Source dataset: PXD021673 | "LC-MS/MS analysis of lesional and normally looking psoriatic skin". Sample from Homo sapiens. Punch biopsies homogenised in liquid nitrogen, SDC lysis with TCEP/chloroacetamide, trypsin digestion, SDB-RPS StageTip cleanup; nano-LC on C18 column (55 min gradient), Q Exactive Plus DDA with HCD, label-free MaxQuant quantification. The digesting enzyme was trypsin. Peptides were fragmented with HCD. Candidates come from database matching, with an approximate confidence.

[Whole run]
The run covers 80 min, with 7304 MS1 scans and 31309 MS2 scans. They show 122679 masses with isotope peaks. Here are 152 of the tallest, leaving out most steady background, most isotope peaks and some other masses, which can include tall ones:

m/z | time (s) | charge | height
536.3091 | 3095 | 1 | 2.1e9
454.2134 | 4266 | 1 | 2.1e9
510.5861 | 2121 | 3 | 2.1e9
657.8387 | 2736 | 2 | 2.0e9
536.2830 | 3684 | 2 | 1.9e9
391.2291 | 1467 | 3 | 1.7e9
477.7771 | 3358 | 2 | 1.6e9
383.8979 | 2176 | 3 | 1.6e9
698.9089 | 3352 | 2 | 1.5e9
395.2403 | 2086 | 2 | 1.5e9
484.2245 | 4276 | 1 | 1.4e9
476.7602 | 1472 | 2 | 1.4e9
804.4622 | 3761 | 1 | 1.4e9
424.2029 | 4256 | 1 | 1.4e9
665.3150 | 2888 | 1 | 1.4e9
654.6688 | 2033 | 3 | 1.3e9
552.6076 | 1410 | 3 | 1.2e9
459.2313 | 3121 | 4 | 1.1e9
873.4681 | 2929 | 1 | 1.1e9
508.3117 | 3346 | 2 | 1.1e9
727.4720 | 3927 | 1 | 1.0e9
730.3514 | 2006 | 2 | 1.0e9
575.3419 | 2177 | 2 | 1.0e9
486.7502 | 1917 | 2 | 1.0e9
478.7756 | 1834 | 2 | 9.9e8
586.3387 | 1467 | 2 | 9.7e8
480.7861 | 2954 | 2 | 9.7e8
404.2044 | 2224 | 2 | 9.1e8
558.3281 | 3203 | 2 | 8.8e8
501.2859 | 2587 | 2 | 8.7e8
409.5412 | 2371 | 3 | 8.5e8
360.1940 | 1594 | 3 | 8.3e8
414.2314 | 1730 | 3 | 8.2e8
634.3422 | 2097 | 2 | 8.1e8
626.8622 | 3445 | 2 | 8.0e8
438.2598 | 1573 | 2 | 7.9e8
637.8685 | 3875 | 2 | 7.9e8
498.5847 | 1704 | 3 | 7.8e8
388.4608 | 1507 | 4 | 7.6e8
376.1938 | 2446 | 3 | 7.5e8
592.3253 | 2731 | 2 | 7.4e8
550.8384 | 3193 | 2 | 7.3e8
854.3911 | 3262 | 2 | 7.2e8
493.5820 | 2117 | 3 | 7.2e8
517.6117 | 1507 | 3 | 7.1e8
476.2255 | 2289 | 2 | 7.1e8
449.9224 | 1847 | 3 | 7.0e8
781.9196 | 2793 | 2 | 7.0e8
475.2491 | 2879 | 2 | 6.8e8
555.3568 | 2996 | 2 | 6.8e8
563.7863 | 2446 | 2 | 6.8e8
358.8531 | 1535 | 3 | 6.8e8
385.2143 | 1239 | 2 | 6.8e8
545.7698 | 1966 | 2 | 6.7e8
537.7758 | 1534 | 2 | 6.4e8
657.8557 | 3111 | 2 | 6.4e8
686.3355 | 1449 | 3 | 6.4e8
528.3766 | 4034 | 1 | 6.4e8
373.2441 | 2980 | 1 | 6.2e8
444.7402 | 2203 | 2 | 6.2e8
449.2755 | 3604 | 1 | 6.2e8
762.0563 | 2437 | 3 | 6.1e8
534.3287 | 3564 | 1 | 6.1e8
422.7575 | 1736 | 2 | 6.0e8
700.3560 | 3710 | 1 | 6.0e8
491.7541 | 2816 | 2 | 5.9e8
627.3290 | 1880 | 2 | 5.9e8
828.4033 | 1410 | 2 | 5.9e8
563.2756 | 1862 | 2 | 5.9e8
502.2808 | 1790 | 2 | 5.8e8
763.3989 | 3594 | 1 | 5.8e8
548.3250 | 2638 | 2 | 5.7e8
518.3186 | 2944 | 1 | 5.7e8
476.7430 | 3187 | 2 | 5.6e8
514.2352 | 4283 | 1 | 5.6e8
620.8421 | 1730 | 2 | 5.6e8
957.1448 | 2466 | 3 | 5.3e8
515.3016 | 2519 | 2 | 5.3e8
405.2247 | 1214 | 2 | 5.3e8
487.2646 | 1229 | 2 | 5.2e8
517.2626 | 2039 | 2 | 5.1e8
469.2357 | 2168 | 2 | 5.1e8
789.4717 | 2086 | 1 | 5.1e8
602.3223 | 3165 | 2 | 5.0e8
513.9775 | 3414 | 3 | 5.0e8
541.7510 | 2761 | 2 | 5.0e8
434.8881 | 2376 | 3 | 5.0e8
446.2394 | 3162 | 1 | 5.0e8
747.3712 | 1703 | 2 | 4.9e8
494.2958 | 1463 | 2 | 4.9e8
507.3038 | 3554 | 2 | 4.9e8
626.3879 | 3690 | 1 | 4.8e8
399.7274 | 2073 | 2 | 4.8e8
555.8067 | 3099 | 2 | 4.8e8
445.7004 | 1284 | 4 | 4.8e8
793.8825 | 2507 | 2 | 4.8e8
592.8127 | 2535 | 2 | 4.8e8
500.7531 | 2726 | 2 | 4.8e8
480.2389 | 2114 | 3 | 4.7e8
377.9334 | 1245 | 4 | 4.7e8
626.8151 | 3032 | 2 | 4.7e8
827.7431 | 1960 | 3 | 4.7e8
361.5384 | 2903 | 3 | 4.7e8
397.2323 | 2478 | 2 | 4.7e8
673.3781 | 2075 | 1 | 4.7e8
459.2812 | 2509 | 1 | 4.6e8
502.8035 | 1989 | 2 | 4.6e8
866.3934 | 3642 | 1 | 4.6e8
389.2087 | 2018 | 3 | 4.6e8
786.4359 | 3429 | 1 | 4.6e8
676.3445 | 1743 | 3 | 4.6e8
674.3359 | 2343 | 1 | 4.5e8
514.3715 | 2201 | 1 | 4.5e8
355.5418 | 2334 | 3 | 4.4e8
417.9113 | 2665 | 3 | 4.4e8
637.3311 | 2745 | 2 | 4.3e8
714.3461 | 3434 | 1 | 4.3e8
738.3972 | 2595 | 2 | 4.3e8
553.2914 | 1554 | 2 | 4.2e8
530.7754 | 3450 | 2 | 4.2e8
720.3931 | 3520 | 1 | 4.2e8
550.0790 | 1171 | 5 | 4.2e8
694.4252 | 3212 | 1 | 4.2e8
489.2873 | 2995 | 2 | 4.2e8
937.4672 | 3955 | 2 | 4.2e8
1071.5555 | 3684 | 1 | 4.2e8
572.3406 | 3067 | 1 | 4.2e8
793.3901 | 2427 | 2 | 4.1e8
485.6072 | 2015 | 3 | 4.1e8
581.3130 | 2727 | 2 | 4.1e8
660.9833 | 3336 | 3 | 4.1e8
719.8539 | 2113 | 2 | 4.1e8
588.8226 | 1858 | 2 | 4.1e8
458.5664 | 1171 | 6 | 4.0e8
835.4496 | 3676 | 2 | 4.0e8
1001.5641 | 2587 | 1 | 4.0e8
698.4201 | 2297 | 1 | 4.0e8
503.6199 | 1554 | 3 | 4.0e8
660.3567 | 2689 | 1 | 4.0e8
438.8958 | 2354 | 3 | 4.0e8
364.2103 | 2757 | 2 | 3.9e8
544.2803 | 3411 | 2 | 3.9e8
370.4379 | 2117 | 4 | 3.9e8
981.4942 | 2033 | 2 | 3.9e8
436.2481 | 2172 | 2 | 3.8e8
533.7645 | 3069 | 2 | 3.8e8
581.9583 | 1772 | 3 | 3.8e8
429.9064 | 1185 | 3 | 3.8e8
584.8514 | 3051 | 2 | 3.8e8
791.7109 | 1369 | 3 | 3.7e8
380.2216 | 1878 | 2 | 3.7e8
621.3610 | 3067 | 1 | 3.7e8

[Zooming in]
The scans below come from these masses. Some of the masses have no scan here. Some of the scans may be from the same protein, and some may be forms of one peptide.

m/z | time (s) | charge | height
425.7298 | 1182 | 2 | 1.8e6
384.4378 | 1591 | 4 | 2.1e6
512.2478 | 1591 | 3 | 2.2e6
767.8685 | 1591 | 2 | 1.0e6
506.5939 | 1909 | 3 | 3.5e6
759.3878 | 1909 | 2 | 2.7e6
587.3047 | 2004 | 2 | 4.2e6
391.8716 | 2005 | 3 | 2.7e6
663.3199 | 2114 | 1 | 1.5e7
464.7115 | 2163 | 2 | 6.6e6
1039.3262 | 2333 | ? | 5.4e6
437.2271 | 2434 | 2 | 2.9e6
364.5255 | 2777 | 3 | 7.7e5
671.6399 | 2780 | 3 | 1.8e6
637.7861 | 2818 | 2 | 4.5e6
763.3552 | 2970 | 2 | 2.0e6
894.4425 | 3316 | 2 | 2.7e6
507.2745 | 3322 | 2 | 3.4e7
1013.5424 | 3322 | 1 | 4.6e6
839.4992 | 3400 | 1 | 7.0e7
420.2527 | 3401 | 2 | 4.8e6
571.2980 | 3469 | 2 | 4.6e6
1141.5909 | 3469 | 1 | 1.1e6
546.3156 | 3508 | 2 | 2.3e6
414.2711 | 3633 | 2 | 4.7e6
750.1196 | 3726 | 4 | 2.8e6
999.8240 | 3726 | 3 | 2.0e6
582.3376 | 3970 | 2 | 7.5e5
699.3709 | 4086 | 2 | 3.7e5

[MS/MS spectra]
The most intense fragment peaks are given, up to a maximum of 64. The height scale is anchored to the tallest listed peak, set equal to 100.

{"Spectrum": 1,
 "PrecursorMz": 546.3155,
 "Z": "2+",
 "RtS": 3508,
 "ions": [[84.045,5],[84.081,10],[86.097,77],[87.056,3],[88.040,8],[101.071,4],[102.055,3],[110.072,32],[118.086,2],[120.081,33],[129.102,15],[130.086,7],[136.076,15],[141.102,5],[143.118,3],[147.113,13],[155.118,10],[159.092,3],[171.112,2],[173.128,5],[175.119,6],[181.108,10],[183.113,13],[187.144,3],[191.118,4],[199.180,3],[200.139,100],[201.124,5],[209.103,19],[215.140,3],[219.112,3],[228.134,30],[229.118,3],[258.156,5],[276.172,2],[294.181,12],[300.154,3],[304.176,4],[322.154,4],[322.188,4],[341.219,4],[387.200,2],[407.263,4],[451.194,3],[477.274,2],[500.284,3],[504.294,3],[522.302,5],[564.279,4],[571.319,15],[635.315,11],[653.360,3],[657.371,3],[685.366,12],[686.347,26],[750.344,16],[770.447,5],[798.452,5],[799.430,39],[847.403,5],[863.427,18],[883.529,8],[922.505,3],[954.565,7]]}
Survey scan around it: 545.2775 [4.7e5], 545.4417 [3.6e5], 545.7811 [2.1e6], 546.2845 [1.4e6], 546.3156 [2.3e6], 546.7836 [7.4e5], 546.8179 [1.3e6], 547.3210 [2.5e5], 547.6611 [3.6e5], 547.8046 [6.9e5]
Fragment matches:
mz,ion
147.113,y1
294.181,y2
407.263,y3
770.447,y6
883.529,y7
954.565,y8
209.103,b2
322.188,b3
522.302,b5
685.366,b6
798.452,b7
129.102,y1-H2O
130.086,y1-NH3
276.172,y2-H2O
304.176,b3-H2O
504.294,b5-H2O
181.108,a2
657.371,a6
477.274,internal-LSLY
84.081,K-NH3 immonium
86.097,L/I immonium
110.072,H immonium
120.081,F immonium
136.076,Y immonium
Top candidate: HALSLYLFK, very strong
Source protein: Ras GTPase-activating-like protein IQGAP1 (IQGAP1, P46940) (or a close relative)

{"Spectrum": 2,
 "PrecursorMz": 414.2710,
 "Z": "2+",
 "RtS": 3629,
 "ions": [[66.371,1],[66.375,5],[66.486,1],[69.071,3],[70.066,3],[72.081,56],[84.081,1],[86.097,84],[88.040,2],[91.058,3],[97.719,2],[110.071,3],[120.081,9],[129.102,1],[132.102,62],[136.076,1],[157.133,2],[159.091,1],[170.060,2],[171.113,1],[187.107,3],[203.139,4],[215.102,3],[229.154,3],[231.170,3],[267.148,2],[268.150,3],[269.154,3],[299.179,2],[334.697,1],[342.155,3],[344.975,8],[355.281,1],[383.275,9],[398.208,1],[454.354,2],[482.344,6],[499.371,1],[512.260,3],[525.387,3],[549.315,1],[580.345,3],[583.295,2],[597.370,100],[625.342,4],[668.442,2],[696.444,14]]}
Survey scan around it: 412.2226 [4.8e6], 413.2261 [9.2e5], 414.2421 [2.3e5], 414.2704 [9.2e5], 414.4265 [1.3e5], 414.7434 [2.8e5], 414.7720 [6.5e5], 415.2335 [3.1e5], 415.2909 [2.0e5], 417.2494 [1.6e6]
Fragment matches:
mz,ion
132.102,y1
231.170,y2
383.275,b3
482.344,b4
597.370,b5
696.444,b6
580.345,b5-NH3
355.281,a3
668.442,a6
187.107,internal-VD-CO
215.102,internal-VD
72.081,V immonium
86.097,L/I immonium
88.040,D immonium
Top candidate: RLIVDVI, moderate
Source protein: Ras GTPase-activating-like protein IQGAP1 (IQGAP1, P46940) (or a close relative), if the peptide is right

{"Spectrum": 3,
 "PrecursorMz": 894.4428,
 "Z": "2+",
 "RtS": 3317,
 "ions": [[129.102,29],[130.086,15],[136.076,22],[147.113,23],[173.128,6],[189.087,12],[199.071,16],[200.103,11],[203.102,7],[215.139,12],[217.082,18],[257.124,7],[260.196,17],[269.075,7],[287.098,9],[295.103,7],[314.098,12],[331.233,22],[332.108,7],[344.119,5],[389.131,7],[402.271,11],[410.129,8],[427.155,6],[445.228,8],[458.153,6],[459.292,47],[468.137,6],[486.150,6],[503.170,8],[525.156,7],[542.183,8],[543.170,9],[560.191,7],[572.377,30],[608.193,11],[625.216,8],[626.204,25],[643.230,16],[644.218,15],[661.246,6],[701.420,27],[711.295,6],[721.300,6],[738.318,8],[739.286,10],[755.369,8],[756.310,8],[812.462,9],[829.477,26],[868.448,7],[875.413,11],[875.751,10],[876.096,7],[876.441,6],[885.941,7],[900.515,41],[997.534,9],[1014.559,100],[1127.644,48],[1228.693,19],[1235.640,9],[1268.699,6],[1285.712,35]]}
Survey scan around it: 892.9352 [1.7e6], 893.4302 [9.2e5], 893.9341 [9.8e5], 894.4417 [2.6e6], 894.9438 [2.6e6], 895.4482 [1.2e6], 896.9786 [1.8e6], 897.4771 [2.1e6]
Fragment matches:
mz,ion
147.113,y1
260.196,y2
331.233,y3
402.271,y4
459.292,y5
572.377,y6
701.420,y7
829.477,y8
900.515,y9
1014.559,y10
1127.644,y11
1228.693,y12
1285.712,y13
217.082,b2
332.108,b3
389.131,b4
503.170,b5
560.191,b6
661.246,b7
129.102,y1-H2O
130.086,y1-NH3
997.534,y10-NH3
199.071,b2-H2O
314.098,b3-H2O
486.150,b5-NH3
542.183,b6-H2O
543.170,b6-NH3
643.230,b7-H2O
644.218,b7-NH3
756.310,b8-H2O
189.087,a2
200.103,internal-AQ
215.139,internal-TI
287.098,internal-DGN
344.119,internal-DGNG
Top candidate: DTDGNGTINAQELGAALK, very strong
Source protein: Calmodulin-like protein 5 (CALML5, Q9NZT1)

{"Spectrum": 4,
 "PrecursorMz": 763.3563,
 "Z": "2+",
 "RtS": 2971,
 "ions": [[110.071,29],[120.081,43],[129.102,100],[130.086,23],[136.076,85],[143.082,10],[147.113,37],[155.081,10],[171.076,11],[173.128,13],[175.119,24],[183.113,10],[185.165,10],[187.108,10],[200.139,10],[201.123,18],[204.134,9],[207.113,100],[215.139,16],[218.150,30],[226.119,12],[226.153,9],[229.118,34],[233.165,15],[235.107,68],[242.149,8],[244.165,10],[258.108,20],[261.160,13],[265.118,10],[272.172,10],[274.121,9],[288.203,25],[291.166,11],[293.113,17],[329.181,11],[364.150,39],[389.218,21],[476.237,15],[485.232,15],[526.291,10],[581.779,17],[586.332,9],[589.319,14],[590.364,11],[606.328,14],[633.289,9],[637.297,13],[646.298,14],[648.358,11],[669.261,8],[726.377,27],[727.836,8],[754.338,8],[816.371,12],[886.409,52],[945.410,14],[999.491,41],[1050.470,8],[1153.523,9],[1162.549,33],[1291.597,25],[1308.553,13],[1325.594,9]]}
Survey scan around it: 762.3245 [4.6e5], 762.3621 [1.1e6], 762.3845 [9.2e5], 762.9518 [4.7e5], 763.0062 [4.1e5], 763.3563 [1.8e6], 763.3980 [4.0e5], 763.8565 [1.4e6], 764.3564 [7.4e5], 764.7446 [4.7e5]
Fragment matches:
mz,ion
147.113,y1
218.150,y2
476.237,y4
589.319,y5
726.377,y6
886.409,y7
999.491,y8
1162.549,y9
581.779,y9++
1291.597,y10
646.298,y10++
727.836,y11++
235.107,b2
364.150,b3
1050.470,b8
1308.553,b10
129.102,y1-H2O
130.086,y1-NH3
200.139,y2-H2O
201.123,y2-NH3
329.181,y3-H2O
637.297,y10-H2O++
207.113,a2
265.118,internal-YE-CO
274.121,internal-LC[Carbamidomethyl]
293.113,internal-YE
110.071,H immonium
136.076,Y immonium
Top candidate: AYEYLC[Carbamidomethyl]HLEEAK, very strong
Source protein: Ras GTPase-activating-like protein IQGAP1 (IQGAP1, P46940) (or a close relative)

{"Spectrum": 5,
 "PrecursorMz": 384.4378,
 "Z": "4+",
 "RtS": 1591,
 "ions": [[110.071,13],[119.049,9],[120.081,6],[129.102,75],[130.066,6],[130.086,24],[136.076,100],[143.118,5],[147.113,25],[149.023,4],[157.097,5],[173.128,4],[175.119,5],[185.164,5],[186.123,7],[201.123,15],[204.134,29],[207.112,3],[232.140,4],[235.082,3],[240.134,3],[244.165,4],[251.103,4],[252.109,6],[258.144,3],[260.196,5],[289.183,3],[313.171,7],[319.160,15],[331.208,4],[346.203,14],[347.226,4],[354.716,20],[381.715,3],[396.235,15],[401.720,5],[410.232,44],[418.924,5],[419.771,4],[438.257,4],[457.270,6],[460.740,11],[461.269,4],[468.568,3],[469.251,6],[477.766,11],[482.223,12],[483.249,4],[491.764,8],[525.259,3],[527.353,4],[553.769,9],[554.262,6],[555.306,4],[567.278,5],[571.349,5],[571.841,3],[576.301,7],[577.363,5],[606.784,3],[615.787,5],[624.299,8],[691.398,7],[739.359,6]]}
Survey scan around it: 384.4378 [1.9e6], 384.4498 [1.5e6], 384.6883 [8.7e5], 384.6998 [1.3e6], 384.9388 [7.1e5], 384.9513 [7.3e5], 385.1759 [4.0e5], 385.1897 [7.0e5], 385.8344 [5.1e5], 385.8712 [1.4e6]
Fragment matches:
mz,ion
147.113,y1
260.196,y2
347.226,y3
461.269,y4
576.301,y5
739.359,y6
567.278,y9++
624.299,y10++
468.568,y12+++
129.102,y1-H2O
130.086,y1-NH3
615.787,y10-NH3++
110.071,H immonium
136.076,Y immonium
Top candidate: MGVNHEKYDNSLK, very strong
Source protein: Glyceraldehyde-3-phosphate dehydrogenase (GAPDH, P04406)

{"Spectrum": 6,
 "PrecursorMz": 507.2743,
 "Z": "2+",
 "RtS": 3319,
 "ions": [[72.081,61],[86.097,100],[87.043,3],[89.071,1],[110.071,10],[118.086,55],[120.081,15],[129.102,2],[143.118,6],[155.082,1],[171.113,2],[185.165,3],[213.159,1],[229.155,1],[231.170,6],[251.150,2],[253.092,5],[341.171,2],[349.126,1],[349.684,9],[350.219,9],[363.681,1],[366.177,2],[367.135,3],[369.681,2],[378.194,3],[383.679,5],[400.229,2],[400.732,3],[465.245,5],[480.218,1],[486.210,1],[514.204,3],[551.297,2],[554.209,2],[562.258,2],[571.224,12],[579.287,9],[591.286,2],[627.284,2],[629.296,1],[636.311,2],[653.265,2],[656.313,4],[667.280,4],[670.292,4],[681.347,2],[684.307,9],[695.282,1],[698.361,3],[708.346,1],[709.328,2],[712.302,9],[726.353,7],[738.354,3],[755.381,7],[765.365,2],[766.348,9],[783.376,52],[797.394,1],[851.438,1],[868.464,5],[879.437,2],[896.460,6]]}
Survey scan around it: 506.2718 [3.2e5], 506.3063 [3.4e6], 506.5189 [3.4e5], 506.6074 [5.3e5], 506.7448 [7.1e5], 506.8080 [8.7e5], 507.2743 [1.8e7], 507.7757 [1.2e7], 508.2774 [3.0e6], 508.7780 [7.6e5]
Fragment matches:
mz,ion
118.086,y1
231.170,y2
213.159,b2
350.219,b3
465.245,b4
579.287,b5
726.353,b6
363.681,b6++
783.376,b7
896.460,b8
562.258,b5-NH3
708.346,b6-H2O
709.328,b6-NH3
765.365,b7-H2O
766.348,b7-NH3
383.679,b7-NH3++
879.437,b8-NH3
185.165,a2
698.361,a6
755.381,a7
868.464,a8
143.118,internal-GI-CO
171.113,internal-GI
251.150,internal-IH
253.092,internal-HD
366.177,internal-IHD
367.135,internal-HDN
480.218,internal-IHDN
514.204,internal-HDNF
72.081,V immonium
86.097,L/I immonium
110.071,H immonium
120.081,F immonium
Top candidate: VIHDNFGIV, very strong
Source protein: Glyceraldehyde-3-phosphate dehydrogenase (GAPDH, P04406)

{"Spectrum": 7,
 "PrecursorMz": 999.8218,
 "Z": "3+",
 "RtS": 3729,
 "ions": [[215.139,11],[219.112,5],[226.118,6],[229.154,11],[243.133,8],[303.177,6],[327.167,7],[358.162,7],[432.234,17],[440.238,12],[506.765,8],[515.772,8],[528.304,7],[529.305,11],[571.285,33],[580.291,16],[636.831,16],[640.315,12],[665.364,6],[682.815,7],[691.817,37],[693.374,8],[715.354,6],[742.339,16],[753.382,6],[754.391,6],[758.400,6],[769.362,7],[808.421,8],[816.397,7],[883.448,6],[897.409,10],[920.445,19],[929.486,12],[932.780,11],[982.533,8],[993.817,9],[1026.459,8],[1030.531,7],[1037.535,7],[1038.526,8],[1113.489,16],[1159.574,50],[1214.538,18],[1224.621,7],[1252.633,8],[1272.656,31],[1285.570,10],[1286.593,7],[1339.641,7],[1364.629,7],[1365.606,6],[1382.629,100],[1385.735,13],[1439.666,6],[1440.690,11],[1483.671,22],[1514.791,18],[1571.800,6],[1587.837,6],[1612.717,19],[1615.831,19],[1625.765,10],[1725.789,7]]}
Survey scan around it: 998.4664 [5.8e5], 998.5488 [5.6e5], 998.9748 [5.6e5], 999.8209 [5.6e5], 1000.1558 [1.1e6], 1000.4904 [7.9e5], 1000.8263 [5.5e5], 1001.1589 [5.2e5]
Fragment matches:
mz,ion
303.177,y2
440.238,y3
640.315,y5
769.362,y6
897.409,y7
1026.459,y8
1113.489,y9
1214.538,y10
1285.570,y11
1382.629,y12
691.817,y12++
1483.671,y13
742.339,y13++
1612.717,y14
1725.789,y15
432.234,b3
715.354,b6
816.397,b7
929.486,b8
1030.531,b9
515.772,b9++
1159.574,b10
580.291,b10++
1272.656,b11
636.831,b11++
1385.735,b12
693.374,b12++
1514.791,b13
1615.831,b14
808.421,b14++
1364.629,y12-H2O
1365.606,y12-NH3
682.815,y12-H2O++
506.765,b9-H2O++
571.285,b10-H2O++
883.448,b16-H2O++
1339.641,b24-NH3++
1587.837,a14
993.817,precursor-H2O+++
215.139,internal-TL
226.118,internal-QP
243.133,internal-EI
Top candidate: RFQPGETLTEILETPATSEQEAEHQR, very strong
Source protein: Ras GTPase-activating-like protein IQGAP1 (IQGAP1, P46940)

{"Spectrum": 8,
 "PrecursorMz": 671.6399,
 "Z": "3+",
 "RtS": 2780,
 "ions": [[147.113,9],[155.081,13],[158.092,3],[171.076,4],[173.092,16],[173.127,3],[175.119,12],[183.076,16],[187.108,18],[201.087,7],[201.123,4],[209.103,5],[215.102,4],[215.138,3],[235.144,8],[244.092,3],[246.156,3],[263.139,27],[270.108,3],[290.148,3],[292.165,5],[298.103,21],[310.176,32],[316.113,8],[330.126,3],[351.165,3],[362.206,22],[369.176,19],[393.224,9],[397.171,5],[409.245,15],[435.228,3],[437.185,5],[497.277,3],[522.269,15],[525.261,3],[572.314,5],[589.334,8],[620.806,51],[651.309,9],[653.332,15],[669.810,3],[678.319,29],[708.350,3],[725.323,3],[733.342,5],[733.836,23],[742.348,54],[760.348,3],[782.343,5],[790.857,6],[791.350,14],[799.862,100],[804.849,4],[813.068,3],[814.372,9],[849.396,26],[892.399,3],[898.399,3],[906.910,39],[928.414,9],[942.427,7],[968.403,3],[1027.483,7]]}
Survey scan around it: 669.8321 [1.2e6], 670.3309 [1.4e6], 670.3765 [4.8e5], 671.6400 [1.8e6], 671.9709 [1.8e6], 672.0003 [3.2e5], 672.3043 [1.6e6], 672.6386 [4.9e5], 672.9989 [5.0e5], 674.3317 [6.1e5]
Fragment matches:
mz,ion
175.119,y1
246.156,y2
393.224,y3
522.269,y4
651.309,y5
814.372,y6
928.414,y7
1027.483,y8
620.806,y10++
678.319,y11++
742.348,y12++
799.862,y13++
849.396,y14++
906.910,y15++
942.427,y16++
201.087,b2
316.113,b3
158.092,y1-NH3
669.810,y11-NH3++
733.342,y12-H2O++
733.836,y12-NH3++
790.857,y13-H2O++
791.350,y13-NH3++
898.399,y15-NH3++
183.076,b2-H2O
298.103,b3-H2O
397.171,b4-H2O
968.403,b9-H2O
173.092,a2
187.108,internal-DV-CO
215.102,internal-DV
244.092,internal-DQ
330.126,internal-DVD
Top candidate: EADVDQDGRVNYEEFAR, strong
Source protein: Calmodulin-like protein 5 (CALML5, Q9NZT1)

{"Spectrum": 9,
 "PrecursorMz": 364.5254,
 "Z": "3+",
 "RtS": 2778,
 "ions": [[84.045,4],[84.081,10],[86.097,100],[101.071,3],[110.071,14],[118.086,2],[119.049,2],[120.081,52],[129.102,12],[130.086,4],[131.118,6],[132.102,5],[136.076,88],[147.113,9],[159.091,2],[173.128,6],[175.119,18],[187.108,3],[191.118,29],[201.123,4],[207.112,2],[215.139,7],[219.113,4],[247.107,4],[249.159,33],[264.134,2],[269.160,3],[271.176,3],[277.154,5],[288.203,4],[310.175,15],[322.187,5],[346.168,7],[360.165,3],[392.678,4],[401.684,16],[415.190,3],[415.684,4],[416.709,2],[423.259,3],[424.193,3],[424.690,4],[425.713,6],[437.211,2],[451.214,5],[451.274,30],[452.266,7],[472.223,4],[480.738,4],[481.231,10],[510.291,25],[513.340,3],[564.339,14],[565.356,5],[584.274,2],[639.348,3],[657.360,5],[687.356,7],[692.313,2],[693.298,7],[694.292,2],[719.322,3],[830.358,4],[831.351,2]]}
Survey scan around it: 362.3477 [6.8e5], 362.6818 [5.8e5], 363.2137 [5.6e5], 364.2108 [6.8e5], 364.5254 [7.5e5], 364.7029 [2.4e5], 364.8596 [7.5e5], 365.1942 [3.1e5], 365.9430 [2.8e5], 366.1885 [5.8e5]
Fragment matches:
mz,ion
132.102,y1
269.160,y2
687.356,y5
425.713,y6++
480.738,b7++
416.709,y6-H2O++
481.231,y7-NH3++
472.223,b7-NH3++
84.045,Q-NH3 immonium
86.097,L/I immonium
101.071,Q immonium
110.071,H immonium
120.081,F immonium
136.076,Y immonium
Top candidate: LQYFRDHI, very weak
Source protein: Ras GTPase-activating-like protein IQGAP1 (IQGAP1, P46940), if the peptide is right

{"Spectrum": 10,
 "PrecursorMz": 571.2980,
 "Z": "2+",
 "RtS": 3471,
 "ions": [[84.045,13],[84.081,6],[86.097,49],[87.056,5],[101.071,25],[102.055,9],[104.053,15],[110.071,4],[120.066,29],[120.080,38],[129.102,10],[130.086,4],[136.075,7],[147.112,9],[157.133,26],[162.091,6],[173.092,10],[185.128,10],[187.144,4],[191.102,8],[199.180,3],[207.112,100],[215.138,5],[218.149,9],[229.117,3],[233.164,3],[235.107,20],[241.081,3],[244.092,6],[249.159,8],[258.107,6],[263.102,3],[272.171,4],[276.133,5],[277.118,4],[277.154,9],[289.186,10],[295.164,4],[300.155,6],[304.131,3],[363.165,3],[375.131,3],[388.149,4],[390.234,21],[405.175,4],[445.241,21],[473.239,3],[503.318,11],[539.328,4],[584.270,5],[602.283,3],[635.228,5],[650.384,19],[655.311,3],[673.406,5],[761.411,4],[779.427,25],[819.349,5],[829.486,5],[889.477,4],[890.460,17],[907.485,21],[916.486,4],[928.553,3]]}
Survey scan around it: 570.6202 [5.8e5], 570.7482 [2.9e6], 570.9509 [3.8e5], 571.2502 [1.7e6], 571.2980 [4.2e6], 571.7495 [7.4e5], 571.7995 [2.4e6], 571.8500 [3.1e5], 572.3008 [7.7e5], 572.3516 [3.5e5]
Fragment matches:
mz,ion
147.112,y1
218.149,y2
289.186,y3
390.234,y4
503.318,y5
650.384,y6
779.427,y7
907.485,y8
235.107,b2
363.165,b3
129.102,y1-H2O
130.086,y1-NH3
761.411,y7-H2O
889.477,y8-H2O
890.460,y8-NH3
445.241,y8-H2O++
207.112,a2
173.092,internal-TA
187.144,internal-LT-CO
215.138,internal-LT
258.107,internal-QE
276.133,internal-FQ
277.118,internal-EF
405.175,internal-FQE
84.045,E-H2O immonium
84.081,K-NH3 immonium
86.097,L/I immonium
101.071,Q immonium
102.055,E immonium
120.080,F immonium
Top candidate: SFQEFLTAAK, very strong
Source protein: Calmodulin-like protein 5 (CALML5, Q9NZT1)

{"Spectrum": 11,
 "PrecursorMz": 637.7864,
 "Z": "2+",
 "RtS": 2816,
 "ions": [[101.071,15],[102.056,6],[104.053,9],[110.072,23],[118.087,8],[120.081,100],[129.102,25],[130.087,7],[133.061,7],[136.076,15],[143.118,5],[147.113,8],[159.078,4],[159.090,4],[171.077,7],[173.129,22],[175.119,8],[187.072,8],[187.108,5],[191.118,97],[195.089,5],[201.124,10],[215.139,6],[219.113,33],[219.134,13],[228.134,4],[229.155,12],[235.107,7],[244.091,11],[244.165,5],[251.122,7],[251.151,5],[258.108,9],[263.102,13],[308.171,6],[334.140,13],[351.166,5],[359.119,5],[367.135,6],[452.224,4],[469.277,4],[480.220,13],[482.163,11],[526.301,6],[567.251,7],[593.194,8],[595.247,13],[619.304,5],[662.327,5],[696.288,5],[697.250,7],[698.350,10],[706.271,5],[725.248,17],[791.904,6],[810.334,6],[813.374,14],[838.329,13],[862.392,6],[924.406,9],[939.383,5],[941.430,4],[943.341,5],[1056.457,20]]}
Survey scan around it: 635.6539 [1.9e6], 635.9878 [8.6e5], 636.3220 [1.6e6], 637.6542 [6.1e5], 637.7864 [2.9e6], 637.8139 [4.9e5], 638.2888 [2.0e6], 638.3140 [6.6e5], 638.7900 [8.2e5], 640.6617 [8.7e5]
Fragment matches:
mz,ion
118.087,y1
219.134,y2
469.277,y4
526.301,y5
698.350,y7
813.374,y8
941.430,y9
219.113,b2
334.140,b3
201.124,y2-H2O
924.406,y9-NH3
191.118,a2
195.089,internal-GH
215.139,internal-IT
235.107,internal-FD-CO
244.091,internal-DQ
251.151,internal-HI
263.102,internal-FD
308.171,internal-GHI
359.119,internal-DQD
367.135,internal-GDGH
101.071,Q immonium
110.072,H immonium
120.081,F immonium
Top candidate: AFDQDGDGHITV, very strong
Source protein: Calmodulin-like protein 5 (CALML5, Q9NZT1)

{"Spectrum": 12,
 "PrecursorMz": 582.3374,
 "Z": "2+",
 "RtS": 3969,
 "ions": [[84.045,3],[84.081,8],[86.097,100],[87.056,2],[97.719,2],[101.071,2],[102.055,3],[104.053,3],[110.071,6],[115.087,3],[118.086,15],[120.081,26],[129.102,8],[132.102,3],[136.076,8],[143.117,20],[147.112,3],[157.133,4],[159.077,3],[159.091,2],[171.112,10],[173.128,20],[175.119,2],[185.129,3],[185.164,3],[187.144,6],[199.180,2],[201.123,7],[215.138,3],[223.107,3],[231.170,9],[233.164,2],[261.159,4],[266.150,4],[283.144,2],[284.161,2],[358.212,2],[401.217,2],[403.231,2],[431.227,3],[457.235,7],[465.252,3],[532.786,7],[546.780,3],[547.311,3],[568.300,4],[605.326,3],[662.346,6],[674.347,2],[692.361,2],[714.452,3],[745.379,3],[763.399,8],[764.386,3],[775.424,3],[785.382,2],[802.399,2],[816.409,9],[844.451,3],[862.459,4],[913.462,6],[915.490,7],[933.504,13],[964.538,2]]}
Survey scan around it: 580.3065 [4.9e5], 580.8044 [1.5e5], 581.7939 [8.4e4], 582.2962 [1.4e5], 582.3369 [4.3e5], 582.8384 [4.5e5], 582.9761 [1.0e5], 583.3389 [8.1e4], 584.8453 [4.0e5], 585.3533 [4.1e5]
Fragment matches:
mz,ion
118.086,y1
231.170,y2
171.112,b2
662.346,b6
775.424,b7
862.459,b8
933.504,b9
844.451,b8-H2O
915.490,b9-H2O
143.117,a2
157.133,internal-AI-CO
159.077,internal-SA
173.128,internal-VT-CO
185.129,internal-AI
201.123,internal-VT
233.164,internal-FL-CO
261.159,internal-FL
84.081,K-NH3 immonium
86.097,L/I immonium
120.081,F immonium
Top candidate: AVTDKFLSAIV, very strong
Source protein: Ras GTPase-activating-like protein IQGAP1 (IQGAP1, P46940)

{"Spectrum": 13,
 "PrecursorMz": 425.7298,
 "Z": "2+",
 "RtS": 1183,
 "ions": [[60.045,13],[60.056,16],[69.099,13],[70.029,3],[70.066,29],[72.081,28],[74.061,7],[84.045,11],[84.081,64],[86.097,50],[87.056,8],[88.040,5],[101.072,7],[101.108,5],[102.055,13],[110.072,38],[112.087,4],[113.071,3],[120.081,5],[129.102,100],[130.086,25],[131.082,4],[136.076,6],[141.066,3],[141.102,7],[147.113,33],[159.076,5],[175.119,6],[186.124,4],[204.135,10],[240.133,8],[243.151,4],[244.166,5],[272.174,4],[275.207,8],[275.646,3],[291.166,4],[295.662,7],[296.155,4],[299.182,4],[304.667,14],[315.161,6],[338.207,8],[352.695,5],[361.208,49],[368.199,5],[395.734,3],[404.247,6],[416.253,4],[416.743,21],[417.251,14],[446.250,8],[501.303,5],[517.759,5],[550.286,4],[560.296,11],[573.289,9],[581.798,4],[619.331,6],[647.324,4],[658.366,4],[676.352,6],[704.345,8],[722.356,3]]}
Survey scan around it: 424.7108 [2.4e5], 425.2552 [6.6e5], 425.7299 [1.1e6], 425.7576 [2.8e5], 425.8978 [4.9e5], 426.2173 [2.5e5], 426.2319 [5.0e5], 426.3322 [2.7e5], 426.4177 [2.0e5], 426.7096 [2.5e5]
Fragment matches:
mz,ion
147.113,y1
204.135,y2
291.166,y3
299.182,b3
446.250,b4
560.296,b5
647.324,b6
704.345,b7
129.102,y1-H2O
130.086,y1-NH3
186.124,y2-H2O
315.161,b6-H2O++
619.331,a6
676.352,a7
60.045,S immonium
84.081,K-NH3 immonium
87.056,N immonium
101.108,K immonium
112.087,R-NH3 immonium
120.081,F immonium
Top candidate: RAAFNSGK, very strong
Source protein: Glyceraldehyde-3-phosphate dehydrogenase (GAPDH, P04406)

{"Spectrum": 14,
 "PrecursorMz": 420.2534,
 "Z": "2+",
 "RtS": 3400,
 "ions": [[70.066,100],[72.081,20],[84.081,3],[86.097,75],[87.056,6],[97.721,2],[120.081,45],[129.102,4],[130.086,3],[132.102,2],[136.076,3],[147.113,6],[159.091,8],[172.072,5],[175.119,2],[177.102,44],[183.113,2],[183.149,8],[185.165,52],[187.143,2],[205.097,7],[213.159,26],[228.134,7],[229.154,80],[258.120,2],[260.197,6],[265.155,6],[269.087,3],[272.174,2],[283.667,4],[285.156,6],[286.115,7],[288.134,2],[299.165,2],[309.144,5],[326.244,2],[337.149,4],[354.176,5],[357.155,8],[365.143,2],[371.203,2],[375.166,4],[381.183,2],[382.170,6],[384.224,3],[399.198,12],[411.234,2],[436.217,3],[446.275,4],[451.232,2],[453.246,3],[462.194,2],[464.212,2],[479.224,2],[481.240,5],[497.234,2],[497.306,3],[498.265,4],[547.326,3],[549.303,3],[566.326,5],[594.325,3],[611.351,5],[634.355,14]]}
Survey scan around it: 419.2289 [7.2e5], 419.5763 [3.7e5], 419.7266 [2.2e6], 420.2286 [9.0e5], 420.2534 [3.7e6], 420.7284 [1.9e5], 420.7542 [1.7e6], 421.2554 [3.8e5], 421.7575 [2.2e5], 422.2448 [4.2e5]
Fragment matches:
mz,ion
132.102,y1
229.154,y2
213.159,b2
326.244,b3
497.306,b5
611.351,b6
497.234,y5-NH3
594.325,b6-NH3
185.165,a2
172.072,internal-NG
228.134,internal-IN
285.156,internal-ING
286.115,internal-NGN
384.224,internal-VING
399.198,internal-INGN
70.066,P immonium
72.081,V immonium
86.097,L/I immonium
87.056,N immonium
Top candidate: LVINGNPI, strong
Source protein: Glyceraldehyde-3-phosphate dehydrogenase (GAPDH, P04406) (or a close relative)

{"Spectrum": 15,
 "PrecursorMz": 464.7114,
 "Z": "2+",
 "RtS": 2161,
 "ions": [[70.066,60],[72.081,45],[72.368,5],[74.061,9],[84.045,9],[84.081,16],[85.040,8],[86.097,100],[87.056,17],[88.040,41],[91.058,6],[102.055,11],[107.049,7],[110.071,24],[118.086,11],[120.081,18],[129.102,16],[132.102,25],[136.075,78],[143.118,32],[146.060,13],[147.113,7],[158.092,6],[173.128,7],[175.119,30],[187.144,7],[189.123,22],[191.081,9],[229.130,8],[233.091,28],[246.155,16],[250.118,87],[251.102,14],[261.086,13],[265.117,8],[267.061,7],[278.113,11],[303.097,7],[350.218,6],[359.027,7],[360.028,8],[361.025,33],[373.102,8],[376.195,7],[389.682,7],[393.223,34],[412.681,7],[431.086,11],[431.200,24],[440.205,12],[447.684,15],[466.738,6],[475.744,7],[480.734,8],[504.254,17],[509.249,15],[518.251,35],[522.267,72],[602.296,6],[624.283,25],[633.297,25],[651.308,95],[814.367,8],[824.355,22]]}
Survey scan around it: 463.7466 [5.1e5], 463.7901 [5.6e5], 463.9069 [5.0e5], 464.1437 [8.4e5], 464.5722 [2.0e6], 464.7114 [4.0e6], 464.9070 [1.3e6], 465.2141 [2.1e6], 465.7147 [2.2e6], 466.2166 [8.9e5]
Compared with scan 8, this peptide measures about 1084.49 Da lighter. The peaks in common include scan 8's y1, y2, y3, y4, y5 and y6.
Fragment matches:
mz,ion
175.119,y1
246.155,y2
393.223,y3
522.267,y4
651.308,y5
814.367,y6
278.113,b2
158.092,y1-NH3
229.130,y2-NH3
376.195,y3-NH3
504.254,y4-H2O
633.297,y5-H2O
261.086,b2-NH3
87.056,a1
250.118,a2
84.045,E-H2O immonium
102.055,E immonium
120.081,F immonium
136.075,Y immonium
Top candidate: NYEEFAR, very strong
Source protein: Calmodulin-like protein 5 (CALML5, Q9NZT1)

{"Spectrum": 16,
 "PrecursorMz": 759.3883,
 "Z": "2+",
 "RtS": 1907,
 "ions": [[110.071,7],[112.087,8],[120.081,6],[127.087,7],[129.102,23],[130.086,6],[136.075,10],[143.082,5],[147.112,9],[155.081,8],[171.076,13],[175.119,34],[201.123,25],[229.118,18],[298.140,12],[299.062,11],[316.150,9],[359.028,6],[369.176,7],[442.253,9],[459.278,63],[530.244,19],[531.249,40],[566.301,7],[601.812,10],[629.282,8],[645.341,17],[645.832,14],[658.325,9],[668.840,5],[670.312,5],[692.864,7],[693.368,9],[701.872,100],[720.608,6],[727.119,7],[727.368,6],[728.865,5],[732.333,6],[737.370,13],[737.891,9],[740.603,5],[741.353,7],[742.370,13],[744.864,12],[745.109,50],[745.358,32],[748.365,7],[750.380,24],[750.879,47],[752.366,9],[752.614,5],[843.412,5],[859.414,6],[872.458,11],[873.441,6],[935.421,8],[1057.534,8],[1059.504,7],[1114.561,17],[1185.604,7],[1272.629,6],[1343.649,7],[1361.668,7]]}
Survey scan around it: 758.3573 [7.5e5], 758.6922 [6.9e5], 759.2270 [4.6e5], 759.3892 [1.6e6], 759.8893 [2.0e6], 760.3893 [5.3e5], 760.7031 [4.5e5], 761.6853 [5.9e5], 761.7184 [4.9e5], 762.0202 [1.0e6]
Fragment matches:
mz,ion
175.119,y1
459.278,y3
566.301,y10++
601.812,y11++
701.872,y13++
229.118,b2
316.150,b3
629.282,b7
742.370,b8
843.412,b9
1059.504,b11
1343.649,b13
442.253,y3-NH3
658.325,y5-NH3
872.458,y7-NH3
1057.534,y9-NH3
1114.561,y10-NH3
1185.604,y11-NH3
1272.629,y12-NH3
692.864,y13-H2O++
693.368,y13-NH3++
298.140,b3-H2O
369.176,b4-H2O
201.123,a2
750.380,precursor-H2O++
750.879,precursor-NH3++
112.087,R-NH3 immonium
Top candidate: DLSAGGQLTTDQRR, very strong
Source protein: Ras GTPase-activating-like protein IQGAP1 (IQGAP1, P46940)

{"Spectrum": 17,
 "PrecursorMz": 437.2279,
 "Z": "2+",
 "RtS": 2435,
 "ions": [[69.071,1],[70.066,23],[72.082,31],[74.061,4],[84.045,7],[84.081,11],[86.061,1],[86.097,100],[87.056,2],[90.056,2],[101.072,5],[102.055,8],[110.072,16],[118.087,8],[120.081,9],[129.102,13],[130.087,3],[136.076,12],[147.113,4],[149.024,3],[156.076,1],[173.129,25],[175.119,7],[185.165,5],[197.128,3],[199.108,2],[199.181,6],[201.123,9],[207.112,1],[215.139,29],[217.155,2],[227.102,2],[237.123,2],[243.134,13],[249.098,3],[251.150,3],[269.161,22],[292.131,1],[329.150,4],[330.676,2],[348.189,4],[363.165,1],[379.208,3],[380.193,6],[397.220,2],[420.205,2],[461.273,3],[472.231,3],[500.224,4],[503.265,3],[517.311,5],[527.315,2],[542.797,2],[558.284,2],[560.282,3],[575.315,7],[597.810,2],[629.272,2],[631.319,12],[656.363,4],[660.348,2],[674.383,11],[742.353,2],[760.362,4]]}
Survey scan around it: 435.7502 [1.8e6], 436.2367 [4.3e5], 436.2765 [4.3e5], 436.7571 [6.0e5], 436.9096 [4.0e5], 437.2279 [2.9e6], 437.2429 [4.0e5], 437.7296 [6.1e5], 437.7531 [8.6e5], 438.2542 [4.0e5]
Fragment matches:
mz,ion
269.161,y2
397.220,y3
560.282,y4
631.319,y5
760.362,y6
243.134,b2
742.353,b6
251.150,y2-H2O
379.208,y3-H2O
380.193,y3-NH3
363.165,b6-NH3++
215.139,a2
292.131,internal-YQ
500.224,internal-AYQH
84.045,E-H2O immonium
86.097,L/I immonium
101.072,Q immonium
102.055,E immonium
110.072,H immonium
136.076,Y immonium
Top candidate: LEAYQHL, very strong
Source protein: Ras GTPase-activating-like protein IQGAP1 (IQGAP1, P46940) (or a close relative)

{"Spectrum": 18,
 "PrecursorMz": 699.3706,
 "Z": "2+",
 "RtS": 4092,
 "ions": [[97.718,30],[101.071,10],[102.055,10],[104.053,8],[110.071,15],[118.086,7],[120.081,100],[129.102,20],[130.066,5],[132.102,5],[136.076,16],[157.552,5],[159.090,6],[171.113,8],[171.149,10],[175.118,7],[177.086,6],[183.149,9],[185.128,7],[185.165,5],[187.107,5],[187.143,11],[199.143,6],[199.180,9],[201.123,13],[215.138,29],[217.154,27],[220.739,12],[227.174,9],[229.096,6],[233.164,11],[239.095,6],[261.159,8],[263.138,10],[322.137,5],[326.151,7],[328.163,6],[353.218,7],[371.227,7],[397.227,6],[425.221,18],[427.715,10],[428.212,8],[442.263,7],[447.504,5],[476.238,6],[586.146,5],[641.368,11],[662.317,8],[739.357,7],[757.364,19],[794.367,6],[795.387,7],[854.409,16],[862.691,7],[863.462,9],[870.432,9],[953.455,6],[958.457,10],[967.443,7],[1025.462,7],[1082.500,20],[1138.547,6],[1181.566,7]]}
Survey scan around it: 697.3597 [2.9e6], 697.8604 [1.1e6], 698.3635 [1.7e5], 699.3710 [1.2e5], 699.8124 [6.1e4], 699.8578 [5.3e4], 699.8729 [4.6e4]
Fragment matches:
mz,ion
118.086,y1
217.154,y2
641.368,y6
215.138,b2
442.263,b4
757.364,b7
854.409,b8
1082.500,b10
1181.566,b11
199.143,y2-H2O
739.357,b7-H2O
187.143,a2
326.151,internal-PPM
425.221,internal-PPMV
428.212,internal-INAE
102.055,E immonium
104.053,M immonium
Top candidate: TLINAEDPPMVVV, very strong
Source protein: Ras GTPase-activating-like protein IQGAP1 (IQGAP1, P46940)

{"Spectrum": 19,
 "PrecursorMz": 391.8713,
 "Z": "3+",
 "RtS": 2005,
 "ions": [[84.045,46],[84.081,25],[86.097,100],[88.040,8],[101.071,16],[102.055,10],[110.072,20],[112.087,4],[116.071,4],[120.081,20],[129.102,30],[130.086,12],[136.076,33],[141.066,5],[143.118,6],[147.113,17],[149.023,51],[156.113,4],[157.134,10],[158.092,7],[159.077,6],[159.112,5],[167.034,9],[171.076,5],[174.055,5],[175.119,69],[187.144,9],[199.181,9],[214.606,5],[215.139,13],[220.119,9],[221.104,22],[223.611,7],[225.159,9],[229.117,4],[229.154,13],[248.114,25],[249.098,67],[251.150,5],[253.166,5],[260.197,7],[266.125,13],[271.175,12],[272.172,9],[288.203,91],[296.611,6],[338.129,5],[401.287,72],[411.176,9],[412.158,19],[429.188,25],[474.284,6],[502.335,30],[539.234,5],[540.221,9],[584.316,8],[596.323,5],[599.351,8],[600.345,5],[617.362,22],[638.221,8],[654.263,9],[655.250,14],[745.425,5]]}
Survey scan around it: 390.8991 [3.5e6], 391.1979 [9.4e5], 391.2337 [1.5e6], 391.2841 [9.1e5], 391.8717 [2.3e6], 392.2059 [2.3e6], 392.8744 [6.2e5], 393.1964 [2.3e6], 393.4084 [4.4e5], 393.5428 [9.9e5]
Fragment matches:
mz,ion
175.119,y1
288.203,y2
401.287,y3
502.335,y4
617.362,y5
745.425,y6
266.125,b2
429.188,b3
158.092,y1-NH3
271.175,y2-NH3
599.351,y5-H2O
248.114,b2-H2O
249.098,b2-NH3
411.176,b3-H2O
412.158,b3-NH3
539.234,b4-H2O
540.221,b4-NH3
654.263,b5-H2O
655.250,b5-NH3
101.071,a1
187.144,internal-TL-CO
215.139,internal-TL
84.045,Q-NH3 immonium
86.097,L/I immonium
88.040,D immonium
110.072,H immonium
112.087,R-NH3 immonium
136.076,Y immonium
Top candidate: QHYQDTLIR, very strong
Source protein: Ras GTPase-activating-like protein IQGAP1 (IQGAP1, P46940)

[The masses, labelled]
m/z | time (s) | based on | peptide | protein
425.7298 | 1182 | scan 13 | RAAFNSGK | GAPDH
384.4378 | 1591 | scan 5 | MGVNHEKYDNSLK | GAPDH
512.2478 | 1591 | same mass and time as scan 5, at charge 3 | MGVNHEKYDNSLK | GAPDH
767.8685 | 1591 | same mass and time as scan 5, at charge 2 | MGVNHEKYDNSLK | GAPDH
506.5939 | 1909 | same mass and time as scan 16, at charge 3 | DLSAGGQLTTDQRR | IQGAP1
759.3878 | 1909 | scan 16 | DLSAGGQLTTDQRR | IQGAP1
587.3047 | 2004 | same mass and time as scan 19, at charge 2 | QHYQDTLIR | IQGAP1
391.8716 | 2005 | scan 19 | QHYQDTLIR | IQGAP1
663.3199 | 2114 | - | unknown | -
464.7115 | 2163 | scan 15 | NYEEFAR | CALML5
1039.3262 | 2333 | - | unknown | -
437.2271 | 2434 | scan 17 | LEAYQHL | IQGAP1 (or a close relative)
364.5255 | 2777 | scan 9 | LQYFRDHI (only a guess) | IQGAP1, if the peptide is right
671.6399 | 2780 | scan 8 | EADVDQDGRVNYEEFAR | CALML5
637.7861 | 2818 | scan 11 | AFDQDGDGHITV | CALML5
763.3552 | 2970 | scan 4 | AYEYLC[Carbamidomethyl]HLEEAK | IQGAP1 (or a close relative)
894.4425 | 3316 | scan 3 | DTDGNGTINAQELGAALK | CALML5
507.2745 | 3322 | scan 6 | VIHDNFGIV | GAPDH
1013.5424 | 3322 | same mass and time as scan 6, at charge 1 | VIHDNFGIV | GAPDH
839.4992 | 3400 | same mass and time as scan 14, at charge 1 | LVINGNPI | GAPDH (or a close relative)
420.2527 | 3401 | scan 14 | LVINGNPI | GAPDH (or a close relative)
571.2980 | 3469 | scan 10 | SFQEFLTAAK | CALML5
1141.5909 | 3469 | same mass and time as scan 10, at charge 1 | SFQEFLTAAK | CALML5
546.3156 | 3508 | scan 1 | HALSLYLFK | IQGAP1 (or a close relative)
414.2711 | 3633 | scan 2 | RLIVDVI (uncertain) | IQGAP1 (or a close relative), if the peptide is right
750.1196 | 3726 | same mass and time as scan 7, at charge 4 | RFQPGETLTEILETPATSEQEAEHQR | IQGAP1
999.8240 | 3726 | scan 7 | RFQPGETLTEILETPATSEQEAEHQR | IQGAP1
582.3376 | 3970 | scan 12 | AVTDKFLSAIV | IQGAP1
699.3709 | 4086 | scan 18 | TLINAEDPPMVVV | IQGAP1

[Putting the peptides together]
- Scans 1, 4, 7, 12, 16, 17, 18 and 19: 8 peptides of Ras GTPase-activating-like protein IQGAP1 (IQGAP1, P46940). These scans cover residues 40-51, 153-161, 577-585, 857-869, 969-975, 1140-1150, 1210-1223 and 1397-1422 of its 1657 residues. 3 of the peptides could also come from a close relative. Scans 2 and 9 may belong here too.
- Scans 3, 8, 10, 11 and 15: 5 peptides of Calmodulin-like protein 5 (CALML5, Q9NZT1). These scans cover residues 21-38, 65-74, 89-100 and 125-141 of its 146 residues.
- Scans 5, 6, 13 and 14: 4 peptides of Glyceraldehyde-3-phosphate dehydrogenase (GAPDH, P04406). These scans cover residues 20-27, 67-74, 133-145 and 163-171 of its 335 residues. 1 of the peptides could also come from a close relative.